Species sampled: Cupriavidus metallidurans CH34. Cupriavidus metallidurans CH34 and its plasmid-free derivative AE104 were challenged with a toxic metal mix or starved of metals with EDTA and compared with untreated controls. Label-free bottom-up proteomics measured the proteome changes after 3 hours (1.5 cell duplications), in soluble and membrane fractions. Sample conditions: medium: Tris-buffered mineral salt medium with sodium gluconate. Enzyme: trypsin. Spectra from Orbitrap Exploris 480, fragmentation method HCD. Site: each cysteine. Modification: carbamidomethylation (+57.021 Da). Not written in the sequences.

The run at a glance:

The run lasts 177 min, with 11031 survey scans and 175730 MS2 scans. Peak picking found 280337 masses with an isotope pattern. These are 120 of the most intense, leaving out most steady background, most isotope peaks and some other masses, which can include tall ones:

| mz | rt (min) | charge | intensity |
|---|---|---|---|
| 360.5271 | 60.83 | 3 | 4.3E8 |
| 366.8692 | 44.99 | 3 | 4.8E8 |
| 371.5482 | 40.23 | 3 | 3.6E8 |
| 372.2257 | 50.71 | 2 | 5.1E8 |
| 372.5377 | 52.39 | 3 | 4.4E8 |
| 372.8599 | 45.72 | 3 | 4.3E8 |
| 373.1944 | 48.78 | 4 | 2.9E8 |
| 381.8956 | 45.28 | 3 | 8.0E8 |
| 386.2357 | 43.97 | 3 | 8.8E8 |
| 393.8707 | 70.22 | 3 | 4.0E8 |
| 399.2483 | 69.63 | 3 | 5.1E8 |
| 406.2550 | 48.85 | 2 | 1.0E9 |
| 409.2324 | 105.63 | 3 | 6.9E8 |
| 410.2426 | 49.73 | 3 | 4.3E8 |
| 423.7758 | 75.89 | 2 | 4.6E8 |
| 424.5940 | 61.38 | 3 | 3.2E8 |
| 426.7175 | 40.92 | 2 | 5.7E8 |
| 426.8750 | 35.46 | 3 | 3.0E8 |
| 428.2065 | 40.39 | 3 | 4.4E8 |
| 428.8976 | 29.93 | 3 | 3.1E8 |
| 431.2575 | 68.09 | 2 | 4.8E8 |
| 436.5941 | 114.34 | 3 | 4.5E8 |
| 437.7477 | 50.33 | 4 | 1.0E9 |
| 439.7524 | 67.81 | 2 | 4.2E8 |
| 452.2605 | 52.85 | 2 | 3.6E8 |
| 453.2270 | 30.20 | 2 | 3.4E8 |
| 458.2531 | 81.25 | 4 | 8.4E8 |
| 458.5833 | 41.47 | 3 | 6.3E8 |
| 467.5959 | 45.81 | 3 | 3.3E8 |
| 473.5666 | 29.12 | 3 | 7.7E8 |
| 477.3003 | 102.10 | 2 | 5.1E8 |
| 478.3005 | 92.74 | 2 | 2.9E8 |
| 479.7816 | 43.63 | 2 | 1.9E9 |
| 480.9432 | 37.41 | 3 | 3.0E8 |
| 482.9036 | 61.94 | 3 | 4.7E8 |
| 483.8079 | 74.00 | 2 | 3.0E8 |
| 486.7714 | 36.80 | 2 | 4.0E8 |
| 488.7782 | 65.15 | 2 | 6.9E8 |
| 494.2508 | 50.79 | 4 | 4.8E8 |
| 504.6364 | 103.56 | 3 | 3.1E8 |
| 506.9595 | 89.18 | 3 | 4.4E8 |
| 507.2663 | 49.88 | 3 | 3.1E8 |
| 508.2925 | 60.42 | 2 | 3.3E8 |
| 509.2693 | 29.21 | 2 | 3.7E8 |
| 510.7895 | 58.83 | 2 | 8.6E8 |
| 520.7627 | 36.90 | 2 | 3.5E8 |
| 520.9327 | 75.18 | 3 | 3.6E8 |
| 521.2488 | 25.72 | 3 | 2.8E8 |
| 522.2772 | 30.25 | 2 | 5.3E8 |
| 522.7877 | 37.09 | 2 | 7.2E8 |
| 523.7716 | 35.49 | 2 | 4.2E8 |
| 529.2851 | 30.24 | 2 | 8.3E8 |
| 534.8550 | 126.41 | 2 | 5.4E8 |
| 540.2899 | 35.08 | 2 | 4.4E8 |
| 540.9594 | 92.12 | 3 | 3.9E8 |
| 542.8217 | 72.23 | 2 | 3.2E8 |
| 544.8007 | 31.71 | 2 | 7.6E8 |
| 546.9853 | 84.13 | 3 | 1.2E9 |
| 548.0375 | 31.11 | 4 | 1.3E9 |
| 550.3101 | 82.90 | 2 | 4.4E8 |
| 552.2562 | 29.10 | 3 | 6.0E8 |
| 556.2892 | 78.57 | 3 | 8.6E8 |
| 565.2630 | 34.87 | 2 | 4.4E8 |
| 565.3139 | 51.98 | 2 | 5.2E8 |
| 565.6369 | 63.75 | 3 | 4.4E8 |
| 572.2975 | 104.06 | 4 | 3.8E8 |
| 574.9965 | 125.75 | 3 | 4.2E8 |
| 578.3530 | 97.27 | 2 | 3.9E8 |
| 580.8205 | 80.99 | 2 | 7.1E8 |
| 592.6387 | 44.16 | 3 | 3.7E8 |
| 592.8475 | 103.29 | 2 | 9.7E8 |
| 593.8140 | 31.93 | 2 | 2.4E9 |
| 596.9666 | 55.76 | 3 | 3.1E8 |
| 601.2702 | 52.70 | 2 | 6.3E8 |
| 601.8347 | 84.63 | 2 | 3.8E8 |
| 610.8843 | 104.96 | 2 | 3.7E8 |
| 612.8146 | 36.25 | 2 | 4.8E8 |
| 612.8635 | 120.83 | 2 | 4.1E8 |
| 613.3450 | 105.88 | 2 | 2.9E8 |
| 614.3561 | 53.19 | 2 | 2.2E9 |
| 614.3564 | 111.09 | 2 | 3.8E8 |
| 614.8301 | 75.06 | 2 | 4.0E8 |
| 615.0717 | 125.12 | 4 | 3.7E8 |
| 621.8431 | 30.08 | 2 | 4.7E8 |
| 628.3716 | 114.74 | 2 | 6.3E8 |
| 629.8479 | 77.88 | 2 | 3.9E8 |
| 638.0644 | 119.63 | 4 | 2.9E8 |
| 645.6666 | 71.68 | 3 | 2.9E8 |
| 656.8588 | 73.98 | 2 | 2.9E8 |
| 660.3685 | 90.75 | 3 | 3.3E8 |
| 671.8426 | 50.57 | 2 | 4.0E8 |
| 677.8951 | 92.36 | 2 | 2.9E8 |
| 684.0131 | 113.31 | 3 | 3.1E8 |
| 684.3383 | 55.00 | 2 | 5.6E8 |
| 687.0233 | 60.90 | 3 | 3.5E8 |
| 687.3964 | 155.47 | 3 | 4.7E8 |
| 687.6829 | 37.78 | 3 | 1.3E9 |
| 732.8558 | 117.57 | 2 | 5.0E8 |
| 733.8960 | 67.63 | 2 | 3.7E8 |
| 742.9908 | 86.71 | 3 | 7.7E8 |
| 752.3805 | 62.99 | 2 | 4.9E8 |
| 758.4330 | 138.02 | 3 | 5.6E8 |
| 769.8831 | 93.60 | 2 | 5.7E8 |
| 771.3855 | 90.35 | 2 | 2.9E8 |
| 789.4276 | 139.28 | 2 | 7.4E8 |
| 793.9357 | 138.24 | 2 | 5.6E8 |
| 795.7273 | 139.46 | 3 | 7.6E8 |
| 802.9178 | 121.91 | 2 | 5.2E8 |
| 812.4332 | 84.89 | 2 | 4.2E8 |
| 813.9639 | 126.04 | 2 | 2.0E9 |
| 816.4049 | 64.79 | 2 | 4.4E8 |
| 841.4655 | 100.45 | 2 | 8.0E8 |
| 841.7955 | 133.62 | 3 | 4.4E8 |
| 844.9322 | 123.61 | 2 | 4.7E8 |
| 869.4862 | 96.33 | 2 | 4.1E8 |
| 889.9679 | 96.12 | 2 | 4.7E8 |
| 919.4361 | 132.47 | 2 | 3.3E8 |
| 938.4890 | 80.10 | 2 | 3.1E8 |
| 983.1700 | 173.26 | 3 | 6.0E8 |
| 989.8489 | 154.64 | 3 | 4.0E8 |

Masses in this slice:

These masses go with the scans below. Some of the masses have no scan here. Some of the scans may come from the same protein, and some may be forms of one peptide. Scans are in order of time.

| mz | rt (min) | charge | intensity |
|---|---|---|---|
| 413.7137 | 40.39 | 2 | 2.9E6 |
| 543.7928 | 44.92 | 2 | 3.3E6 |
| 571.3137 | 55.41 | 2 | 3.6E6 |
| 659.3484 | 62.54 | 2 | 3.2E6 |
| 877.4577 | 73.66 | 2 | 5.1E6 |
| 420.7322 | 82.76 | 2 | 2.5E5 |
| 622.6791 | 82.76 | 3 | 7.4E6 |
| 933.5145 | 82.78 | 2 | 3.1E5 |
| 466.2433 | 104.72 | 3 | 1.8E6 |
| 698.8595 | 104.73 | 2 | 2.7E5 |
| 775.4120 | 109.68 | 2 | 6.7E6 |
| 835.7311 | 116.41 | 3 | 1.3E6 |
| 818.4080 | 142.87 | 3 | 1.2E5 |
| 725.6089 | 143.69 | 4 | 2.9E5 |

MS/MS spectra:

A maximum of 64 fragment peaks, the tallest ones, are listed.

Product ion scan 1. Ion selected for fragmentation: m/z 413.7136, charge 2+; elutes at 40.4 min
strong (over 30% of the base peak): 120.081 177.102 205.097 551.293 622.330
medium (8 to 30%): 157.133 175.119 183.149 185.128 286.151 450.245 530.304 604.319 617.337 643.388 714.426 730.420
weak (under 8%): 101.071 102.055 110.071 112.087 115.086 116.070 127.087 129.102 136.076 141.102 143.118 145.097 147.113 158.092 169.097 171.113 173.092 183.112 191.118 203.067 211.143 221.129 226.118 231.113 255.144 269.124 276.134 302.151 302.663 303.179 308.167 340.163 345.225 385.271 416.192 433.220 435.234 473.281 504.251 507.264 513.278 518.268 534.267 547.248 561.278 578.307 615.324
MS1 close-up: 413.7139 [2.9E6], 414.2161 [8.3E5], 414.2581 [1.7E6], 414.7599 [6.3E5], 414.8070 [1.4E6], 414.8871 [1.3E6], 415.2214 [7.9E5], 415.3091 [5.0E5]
What it could be:
#1 GFATFQR: 0.98
From: Cytochrome c (Rmet_4636, Q1LEC8)
What each peak is:
- Q immonium, 101.071
- R-NH3 immonium, 112.087
- F immonium, 120.081
- int(AT-CO), 145.097
- y1-NH3, 158.092
- int(AT), 173.092
- y1, 175.119
- a2, 177.102
- b2, 205.097
- b3, 276.134
- y2-NH3, 286.151
- y5-H2O²⁺, 302.663
- y2, 303.179
- y3-NH3, 433.220
- y3, 450.245
- y4-NH3, 534.267
- y4, 551.293
- y5-H2O, 604.319
- y5, 622.330

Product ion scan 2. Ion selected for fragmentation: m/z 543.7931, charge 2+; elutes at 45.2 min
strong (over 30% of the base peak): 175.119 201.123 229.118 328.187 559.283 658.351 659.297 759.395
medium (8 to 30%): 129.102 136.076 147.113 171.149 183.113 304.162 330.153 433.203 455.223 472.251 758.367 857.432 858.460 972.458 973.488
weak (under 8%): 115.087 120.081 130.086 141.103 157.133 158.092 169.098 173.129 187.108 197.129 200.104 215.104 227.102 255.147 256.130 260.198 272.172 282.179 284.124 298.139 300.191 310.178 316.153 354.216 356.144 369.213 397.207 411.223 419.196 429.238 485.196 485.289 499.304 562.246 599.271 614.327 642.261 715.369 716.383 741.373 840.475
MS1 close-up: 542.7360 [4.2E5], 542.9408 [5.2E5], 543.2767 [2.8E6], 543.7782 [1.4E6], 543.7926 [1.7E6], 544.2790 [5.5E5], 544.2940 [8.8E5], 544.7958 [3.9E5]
What it could be:
#1 IDVTVSPAER: 0.99
From: Cytochrome c (Rmet_4636, Q1LEC8)
What each peak is:
- int(PA-CO), 141.103
- y1-NH3, 158.092
- int(PA), 169.098
- y1, 175.119
- int(VS), 187.108
- a2, 201.123
- int(DV), 215.104
- b2, 229.118
- int(SPA), 256.130
- int(PAE), 298.139
- a3, 300.191
- y2, 304.162
- b3-H2O, 310.178
- int(DVT), 316.153
- b3, 328.187
- b4-H2O, 411.223
- b4, 429.238
- y4-NH3, 455.223
- y4, 472.251
- y5, 559.283
- y6, 658.351
- y7, 759.395
- y8, 858.460
- y9, 973.488
Likely also present: LDVVPEEER, charge 2, m/z 543.28; its peaks: y3 433.203, y4 562.246, y5 659.297, y6 758.367, y7 857.432, y8 972.458

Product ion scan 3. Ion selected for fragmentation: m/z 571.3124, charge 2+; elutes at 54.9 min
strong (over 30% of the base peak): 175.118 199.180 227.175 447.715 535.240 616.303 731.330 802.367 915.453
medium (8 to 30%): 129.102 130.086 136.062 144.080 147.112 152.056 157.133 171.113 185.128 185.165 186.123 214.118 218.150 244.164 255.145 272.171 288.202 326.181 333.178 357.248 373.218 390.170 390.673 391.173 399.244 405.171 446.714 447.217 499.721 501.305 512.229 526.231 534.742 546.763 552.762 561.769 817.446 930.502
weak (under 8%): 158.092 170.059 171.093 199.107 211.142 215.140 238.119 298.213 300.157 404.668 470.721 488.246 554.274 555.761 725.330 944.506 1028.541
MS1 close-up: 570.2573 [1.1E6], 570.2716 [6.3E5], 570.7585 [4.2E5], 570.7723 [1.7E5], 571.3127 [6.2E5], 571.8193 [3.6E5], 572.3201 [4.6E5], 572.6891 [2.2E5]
What it could be:
#1 LLIADGADTPR: 0.99
From: Cytochrome c (Rmet_4636, Q1LEC8)
What each peak is:
- int(IA-CO), 157.133
- y1-NH3, 158.092
- int(TP-CO), 171.113
- y1, 175.118
- int(IA), 185.128
- int(TP), 199.107
- a2, 199.180
- b2, 227.175
- y2-NH3, 255.145
- y2, 272.171
- int(LIA), 298.213
- int(IAD), 300.157
- y3, 373.218
- y4, 488.246
- y6, 616.303
- y7, 731.330
- y8, 802.367
- y9, 915.453
- y10, 1028.541

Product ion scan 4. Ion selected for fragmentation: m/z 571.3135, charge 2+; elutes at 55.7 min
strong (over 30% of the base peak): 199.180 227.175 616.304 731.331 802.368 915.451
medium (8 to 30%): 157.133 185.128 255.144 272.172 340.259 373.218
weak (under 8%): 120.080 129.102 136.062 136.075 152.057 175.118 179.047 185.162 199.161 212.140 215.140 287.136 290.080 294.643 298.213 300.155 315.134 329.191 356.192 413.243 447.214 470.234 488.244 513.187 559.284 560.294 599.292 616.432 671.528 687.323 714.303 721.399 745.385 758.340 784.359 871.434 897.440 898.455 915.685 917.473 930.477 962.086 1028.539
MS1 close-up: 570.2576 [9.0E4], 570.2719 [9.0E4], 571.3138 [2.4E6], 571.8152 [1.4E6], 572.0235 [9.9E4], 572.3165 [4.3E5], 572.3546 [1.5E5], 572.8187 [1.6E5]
The same precursor as scan 3. The peaks in common include that scan's y2, y3, y4, y6, y7, y8, y9 and y10.
What it could be:
#1 LLIADGADTPR: 0.99
From: Cytochrome c (Rmet_4636, Q1LEC8)
What each peak is:
- int(IA-CO), 157.133
- y1, 175.118
- int(IA), 185.128
- a2, 199.180
- b2, 227.175
- y2-NH3, 255.144
- y2, 272.172
- int(LIA), 298.213
- int(IAD), 300.155
- b3, 340.259
- y3-NH3, 356.192
- y3, 373.218
- y4-H2O, 470.234
- y4, 488.244
- y5, 559.284
- y6, 616.304
- y7-NH3, 714.303
- y7, 731.331
- y8-H2O, 784.359
- y8, 802.368
- y9-H2O, 897.440
- y9, 915.451
- y10, 1028.539

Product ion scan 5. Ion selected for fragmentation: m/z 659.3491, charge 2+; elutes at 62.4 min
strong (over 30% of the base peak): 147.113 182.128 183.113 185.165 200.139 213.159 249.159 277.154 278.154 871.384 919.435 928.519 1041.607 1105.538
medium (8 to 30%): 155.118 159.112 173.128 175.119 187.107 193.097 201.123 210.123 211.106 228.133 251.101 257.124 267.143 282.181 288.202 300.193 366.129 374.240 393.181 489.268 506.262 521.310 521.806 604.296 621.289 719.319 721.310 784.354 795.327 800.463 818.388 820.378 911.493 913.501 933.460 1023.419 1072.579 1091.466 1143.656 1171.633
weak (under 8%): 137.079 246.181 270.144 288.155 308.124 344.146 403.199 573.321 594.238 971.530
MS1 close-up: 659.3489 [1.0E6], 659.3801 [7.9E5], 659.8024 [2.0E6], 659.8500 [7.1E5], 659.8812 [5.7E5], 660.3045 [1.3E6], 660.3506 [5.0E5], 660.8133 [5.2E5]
What it could be:
#1 LVSVTVDDDNLK: 0.99
From: Cytochrome c (Rmet_4636, Q1LEC8)
What each peak is:
- y1, 147.113
- a2, 185.165
- b2, 213.159
- int(SVT-H2O), 270.144
- b3-H2O, 282.181
- int(SVT), 288.155
- b3, 300.193
- y3, 374.240
- y4, 489.268
- y5, 604.296
- y6, 719.319
- y7, 818.388
- y8, 919.435
- y10, 1105.538

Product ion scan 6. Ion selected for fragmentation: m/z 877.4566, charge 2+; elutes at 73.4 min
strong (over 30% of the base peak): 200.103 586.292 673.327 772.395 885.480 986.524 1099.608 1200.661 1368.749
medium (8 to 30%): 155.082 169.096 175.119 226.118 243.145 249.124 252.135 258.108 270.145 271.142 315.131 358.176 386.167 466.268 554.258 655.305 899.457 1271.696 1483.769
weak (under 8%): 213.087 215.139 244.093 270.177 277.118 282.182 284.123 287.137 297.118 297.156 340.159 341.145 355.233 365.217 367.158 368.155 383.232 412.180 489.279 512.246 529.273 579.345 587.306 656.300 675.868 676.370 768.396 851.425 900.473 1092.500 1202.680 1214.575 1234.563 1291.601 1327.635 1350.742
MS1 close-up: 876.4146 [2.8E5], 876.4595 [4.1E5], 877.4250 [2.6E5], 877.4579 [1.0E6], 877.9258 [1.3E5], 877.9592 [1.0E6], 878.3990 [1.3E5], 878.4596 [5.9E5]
What it could be:
#1 AGAADPATLTIVSGPQER: 0.99
From: Cytochrome c (Rmet_4636, Q1LEC8)
What each peak is:
- int(GP), 155.082
- int(PA), 169.096
- y1, 175.119
- b3, 200.103
- int(DP), 213.087
- int(TL), 215.139
- int(PQ), 226.118
- a4, 243.145
- int(PAT-H2O), 252.135
- int(QE), 258.108
- int(PAT), 270.145
- b4, 271.142
- int(ADP), 284.123
- y2-NH3, 287.137
- int(GAAD), 315.131
- b5-H2O, 368.155
- int(PATL), 383.232
- b5, 386.167
- int(GPQE), 412.180
- y4-NH3, 512.246
- y4, 529.273
- b7, 554.258
- y5, 586.292
- b8, 655.305
- y6-NH3, 656.300
- y6, 673.327
- y13-H2O²⁺, 675.868
- y13-NH3²⁺, 676.370
- b9, 768.396
- y7, 772.395
- b10-H2O, 851.425
- y8, 885.480
- y9, 986.524
- y10, 1099.608
- y11, 1200.661
- y12, 1271.696
- y13-H2O, 1350.742
- y13, 1368.749
- y14, 1483.769

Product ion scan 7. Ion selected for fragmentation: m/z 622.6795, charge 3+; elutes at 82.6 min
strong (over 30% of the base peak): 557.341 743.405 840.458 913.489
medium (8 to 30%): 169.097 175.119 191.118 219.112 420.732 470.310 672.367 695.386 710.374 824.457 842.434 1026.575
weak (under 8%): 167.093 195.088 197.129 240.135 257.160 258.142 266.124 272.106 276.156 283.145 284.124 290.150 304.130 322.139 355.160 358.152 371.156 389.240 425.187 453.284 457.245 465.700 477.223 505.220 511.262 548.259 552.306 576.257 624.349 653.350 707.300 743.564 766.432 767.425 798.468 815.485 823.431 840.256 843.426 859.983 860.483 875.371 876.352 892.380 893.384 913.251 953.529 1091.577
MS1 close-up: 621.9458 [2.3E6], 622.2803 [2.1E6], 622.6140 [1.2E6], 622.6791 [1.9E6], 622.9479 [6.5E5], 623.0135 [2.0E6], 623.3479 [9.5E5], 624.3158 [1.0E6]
What it could be:
#1 FAAIRPAADLPADSPVVR: 0.99
From: Cytochrome c (Rmet_4636, Q1LEC8)
What each peak is:
- int(PA), 169.097
- y1, 175.119
- a2, 191.118
- int(PV), 197.129
- b2, 219.112
- int(PAA), 240.135
- y2-NH3, 257.160
- int(PAD), 284.124
- b3, 290.150
- int(PAAD), 355.160
- int(PADS), 371.156
- y8²⁺, 420.732
- y4-NH3, 453.284
- b9²⁺, 457.245
- y4, 470.310
- y5, 557.341
- y6, 672.367
- y7, 743.405
- b8, 798.468
- y8-NH3, 823.431
- y16²⁺, 824.457
- y8, 840.458
- y17²⁺, 859.983
- y17²⁺ iso1, 860.483
- b9, 913.489
- b10, 1026.575
Likely also present: FYGHAMQGMMGTYLEK, charge 3, m/z 621.95; its peaks: y2 276.156, y3 389.240, b4 505.220, y4 552.306, b5 576.257, y5 653.350, b6 707.300, y6 710.374, b8 892.380

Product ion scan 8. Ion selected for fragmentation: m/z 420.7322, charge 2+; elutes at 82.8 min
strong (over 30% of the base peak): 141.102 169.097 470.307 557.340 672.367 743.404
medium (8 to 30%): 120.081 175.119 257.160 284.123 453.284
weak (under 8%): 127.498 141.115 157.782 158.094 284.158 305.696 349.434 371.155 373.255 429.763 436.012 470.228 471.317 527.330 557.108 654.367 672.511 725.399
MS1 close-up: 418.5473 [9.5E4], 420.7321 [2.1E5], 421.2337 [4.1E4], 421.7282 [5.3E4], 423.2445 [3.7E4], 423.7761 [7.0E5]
Against scan 7, the neutral mass is about 1025.57 Da lighter. The two peak together, so the shorter may have broken off the longer in the ion source. Shared peaks include that scan's y1, y4, y5, y6 and y7.
What it could be:
#1 PADSPVVR: 0.99
From: Cytochrome c (Rmet_4636, Q1LEC8)
What each peak is:
- a2, 141.102
- y1-NH3, 158.094
- b2, 169.097
- y1, 175.119
- y2-NH3, 257.160
- b3, 284.123
- int(SPV), 284.158
- b4, 371.155
- y3, 373.255
- y4-NH3, 453.284
- y4, 470.307
- y5, 557.340
- y6, 672.367
- y7-H2O, 725.399
- y7, 743.404

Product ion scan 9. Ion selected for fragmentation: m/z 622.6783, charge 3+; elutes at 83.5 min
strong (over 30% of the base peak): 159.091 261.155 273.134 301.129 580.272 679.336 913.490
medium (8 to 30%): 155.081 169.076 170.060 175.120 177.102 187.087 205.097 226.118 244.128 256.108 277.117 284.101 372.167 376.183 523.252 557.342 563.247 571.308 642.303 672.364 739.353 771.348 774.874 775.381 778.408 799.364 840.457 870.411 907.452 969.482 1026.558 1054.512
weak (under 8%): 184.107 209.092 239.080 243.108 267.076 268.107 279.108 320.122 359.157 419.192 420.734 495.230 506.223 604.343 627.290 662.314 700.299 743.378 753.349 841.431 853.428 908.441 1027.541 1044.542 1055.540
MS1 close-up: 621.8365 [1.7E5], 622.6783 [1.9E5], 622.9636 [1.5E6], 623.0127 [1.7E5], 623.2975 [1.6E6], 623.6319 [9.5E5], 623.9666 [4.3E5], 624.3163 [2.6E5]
The same precursor as scan 7. Recurring here: scan 7's b9, y1, y5, y6, y8 and y8²⁺.
What it could be:
#1 FAAIRPAADLPADSPVVR: 0.90
From: Cytochrome c (Rmet_4636, Q1LEC8)
What each peak is:
- y1, 175.120
- y8²⁺, 420.734
- y5, 557.342
- y6, 672.364
- y8, 840.457
- b9, 913.490

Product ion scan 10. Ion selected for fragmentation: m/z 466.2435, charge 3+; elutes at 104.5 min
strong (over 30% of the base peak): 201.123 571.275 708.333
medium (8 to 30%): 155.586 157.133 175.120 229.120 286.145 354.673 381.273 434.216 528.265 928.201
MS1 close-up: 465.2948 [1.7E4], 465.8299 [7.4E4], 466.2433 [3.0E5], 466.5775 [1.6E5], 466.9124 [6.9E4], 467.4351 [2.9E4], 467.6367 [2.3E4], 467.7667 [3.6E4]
What it could be:
#1 DLLAYLHHMAGR: 0.99
From: Cytochrome c (Rmet_4636, Q1LEC8)
What each peak is:
- y1, 175.120
- a2, 201.123
- b2, 229.120
- y5²⁺, 286.145
- y6²⁺, 354.673
- y4, 434.216
- y9²⁺, 528.265
- y5, 571.275
- y6, 708.333

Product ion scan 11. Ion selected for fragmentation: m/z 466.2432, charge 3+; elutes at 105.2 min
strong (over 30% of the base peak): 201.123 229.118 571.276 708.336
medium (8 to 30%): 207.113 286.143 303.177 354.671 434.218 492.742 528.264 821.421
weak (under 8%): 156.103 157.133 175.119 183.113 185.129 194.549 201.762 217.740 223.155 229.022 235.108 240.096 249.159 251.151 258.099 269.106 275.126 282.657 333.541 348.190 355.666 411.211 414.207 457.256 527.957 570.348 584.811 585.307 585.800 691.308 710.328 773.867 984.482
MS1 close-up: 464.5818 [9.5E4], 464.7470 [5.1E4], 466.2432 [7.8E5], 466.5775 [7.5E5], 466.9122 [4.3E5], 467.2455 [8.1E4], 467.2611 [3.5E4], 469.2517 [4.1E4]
Same precursor as scan 10. Shared peaks include that scan's b2, y1, y4, y5, y5²⁺, y6, y6²⁺ and y9²⁺.
What it could be:
#1 DLLAYLHHMAGR: 0.99
From: Cytochrome c (Rmet_4636, Q1LEC8)
What each peak is:
- int(LA-CO), 157.133
- y1, 175.119
- int(LA), 185.129
- a2, 201.123
- int(AY-CO), 207.113
- int(LH-CO), 223.155
- b2, 229.118
- int(AY), 235.108
- int(LH), 251.151
- int(HM), 269.106
- int(HH), 275.126
- y5²⁺, 286.143
- y3, 303.177
- int(LAY), 348.190
- y6²⁺, 354.671
- y7²⁺, 411.211
- y4, 434.218
- y8²⁺, 492.742
- y9²⁺, 528.264
- y5, 571.276
- y10²⁺, 584.811
- y6-NH3, 691.308
- y6, 708.336
- y7, 821.421
- y8, 984.482

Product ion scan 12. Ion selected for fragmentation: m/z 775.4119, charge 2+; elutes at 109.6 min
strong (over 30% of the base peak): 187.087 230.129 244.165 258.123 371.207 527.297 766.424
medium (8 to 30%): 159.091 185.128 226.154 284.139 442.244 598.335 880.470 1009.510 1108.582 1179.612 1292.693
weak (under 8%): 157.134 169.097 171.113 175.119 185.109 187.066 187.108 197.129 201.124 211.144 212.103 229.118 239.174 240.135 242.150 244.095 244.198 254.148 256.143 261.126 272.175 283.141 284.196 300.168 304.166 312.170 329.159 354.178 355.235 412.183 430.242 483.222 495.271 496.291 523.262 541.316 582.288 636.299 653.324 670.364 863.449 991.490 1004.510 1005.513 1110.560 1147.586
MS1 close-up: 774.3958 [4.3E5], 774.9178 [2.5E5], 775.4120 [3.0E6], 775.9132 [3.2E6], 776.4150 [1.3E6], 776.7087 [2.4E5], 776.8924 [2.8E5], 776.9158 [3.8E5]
What it could be:
#1 AWLAVENPAAPWPK: 0.99
From: Cytochrome c (Rmet_4636, Q1LEC8)
What each peak is:
- int(LA-CO), 157.134
- W immonium, 159.091
- int(PA), 169.097
- int(AV), 171.113
- int(LA), 185.128
- int(VE-CO), 201.124
- int(NP), 212.103
- y2-H2O, 226.154
- int(VE), 229.118
- a2, 230.129
- int(PAA), 240.135
- y2, 244.165
- int(PW-CO), 256.143
- b2, 258.123
- int(WL-CO), 272.175
- int(NPA), 283.141
- int(PW), 284.139
- int(LAV), 284.196
- int(WL), 300.168
- int(NPAA), 354.178
- b3, 371.207
- int(ENPA), 412.183
- y3, 430.242
- b4, 442.244
- int(PAAPW), 523.262
- y4, 527.297
- b5, 541.316
- y5, 598.335
- y7, 766.424
- y8, 880.470
- y9-H2O, 991.490
- b10-H2O, 1005.513
- y9, 1009.510
- y10, 1108.582
- y11, 1179.612
- y12, 1292.693

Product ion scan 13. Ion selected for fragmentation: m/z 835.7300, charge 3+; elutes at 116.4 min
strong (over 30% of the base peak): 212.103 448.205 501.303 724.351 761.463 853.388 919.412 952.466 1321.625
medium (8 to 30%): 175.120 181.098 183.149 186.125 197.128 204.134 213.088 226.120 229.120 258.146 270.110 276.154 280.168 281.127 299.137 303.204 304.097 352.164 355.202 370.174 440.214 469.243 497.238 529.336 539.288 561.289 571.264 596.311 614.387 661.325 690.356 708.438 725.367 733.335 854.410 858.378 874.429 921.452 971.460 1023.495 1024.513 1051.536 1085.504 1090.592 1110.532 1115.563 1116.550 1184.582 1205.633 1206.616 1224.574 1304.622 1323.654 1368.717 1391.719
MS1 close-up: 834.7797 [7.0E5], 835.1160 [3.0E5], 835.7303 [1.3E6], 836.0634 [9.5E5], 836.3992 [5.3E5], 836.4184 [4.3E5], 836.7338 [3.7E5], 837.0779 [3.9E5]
What it could be:
#1 MGDATLGPDLNVPNSAVEYLGDEK: 0.99
From: Cytochrome c (Rmet_4636, Q1LEC8)
What each peak is:
- y2-H2O, 258.146
- int(GPD), 270.110
- y2, 276.154
- int(PNS-H2O), 281.127
- int(PNS), 299.137
- b3, 304.097
- int(PNSA), 370.174
- int(PDLN), 440.214
- y4, 448.205
- int(PNSAV), 469.243
- int(PDLNV), 539.288
- y5, 561.289
- b6-H2O, 571.264
- y12²⁺, 661.325
- y6, 724.351
- y7, 853.388
- b9, 858.378
- y17-H2O²⁺, 921.452
- y8, 952.466
- b10, 971.460
- y9, 1023.495
- b11, 1085.504
- y10, 1110.532
- b12, 1184.582
- y11, 1224.574
- y12-NH3, 1304.622
- y12, 1321.625

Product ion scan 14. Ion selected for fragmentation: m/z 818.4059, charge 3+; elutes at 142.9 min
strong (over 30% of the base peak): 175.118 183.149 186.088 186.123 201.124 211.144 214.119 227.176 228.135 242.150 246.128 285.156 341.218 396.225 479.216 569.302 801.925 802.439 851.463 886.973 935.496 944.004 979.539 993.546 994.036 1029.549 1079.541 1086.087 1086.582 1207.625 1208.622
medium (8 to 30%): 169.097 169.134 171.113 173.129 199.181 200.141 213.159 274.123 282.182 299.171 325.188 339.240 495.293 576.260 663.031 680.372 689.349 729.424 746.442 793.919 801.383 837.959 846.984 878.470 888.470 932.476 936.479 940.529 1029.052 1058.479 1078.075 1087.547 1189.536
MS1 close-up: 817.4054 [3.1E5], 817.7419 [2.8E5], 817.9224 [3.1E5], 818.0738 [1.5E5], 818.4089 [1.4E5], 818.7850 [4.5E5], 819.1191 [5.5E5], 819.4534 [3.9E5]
What it could be: no peptide assigned

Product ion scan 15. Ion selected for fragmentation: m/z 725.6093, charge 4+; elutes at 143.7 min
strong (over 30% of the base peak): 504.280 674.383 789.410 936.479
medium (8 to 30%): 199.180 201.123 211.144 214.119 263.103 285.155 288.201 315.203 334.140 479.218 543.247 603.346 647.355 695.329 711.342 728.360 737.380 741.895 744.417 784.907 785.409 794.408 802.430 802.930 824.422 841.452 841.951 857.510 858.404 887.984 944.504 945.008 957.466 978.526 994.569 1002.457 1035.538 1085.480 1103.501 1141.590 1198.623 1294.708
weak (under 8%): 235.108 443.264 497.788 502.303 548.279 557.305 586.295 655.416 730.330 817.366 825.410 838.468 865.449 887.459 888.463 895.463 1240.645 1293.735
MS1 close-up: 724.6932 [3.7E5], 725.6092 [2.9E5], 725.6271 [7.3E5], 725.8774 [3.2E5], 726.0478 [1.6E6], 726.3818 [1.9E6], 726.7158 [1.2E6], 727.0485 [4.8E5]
What it could be: no reliable match

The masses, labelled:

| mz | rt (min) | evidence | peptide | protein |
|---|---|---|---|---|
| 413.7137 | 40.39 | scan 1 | GFATFQR | Cytochrome c (Q1LEC8) |
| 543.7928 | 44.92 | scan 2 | IDVTVSPAER | Cytochrome c (Q1LEC8) |
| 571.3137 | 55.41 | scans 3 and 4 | LLIADGADTPR | Cytochrome c (Q1LEC8) |
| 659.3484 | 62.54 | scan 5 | LVSVTVDDDNLK | Cytochrome c (Q1LEC8) |
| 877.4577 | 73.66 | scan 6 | AGAADPATLTIVSGPQER | Cytochrome c (Q1LEC8) |
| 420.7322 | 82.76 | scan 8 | PADSPVVR | Cytochrome c (Q1LEC8) |
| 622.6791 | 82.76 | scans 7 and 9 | FAAIRPAADLPADSPVVR | Cytochrome c (Q1LEC8) |
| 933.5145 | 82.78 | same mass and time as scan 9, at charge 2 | FAAIRPAADLPADSPVVR | Cytochrome c (Q1LEC8) |
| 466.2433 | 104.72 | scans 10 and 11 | DLLAYLHHMAGR | Cytochrome c (Q1LEC8) |
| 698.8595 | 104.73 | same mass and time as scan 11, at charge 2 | DLLAYLHHMAGR | Cytochrome c (Q1LEC8) |
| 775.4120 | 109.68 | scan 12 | AWLAVENPAAPWPK | Cytochrome c (Q1LEC8) |
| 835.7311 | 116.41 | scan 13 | MGDATLGPDLNVPNSAVEYLGDEK | Cytochrome c (Q1LEC8) |
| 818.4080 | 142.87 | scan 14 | not assigned | - |
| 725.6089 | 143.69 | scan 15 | not assigned | - |

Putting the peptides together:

- Scans 1, 2, 3, 4, 5, 6, 7, 8, 9, 10, 11, 12 and 13: 10 peptides of Cytochrome c (Rmet_4636, Q1LEC8). These scans cover residues 26-43, 56-67, 108-132, 174-208, 219-242 and 276-287 of its 290 residues.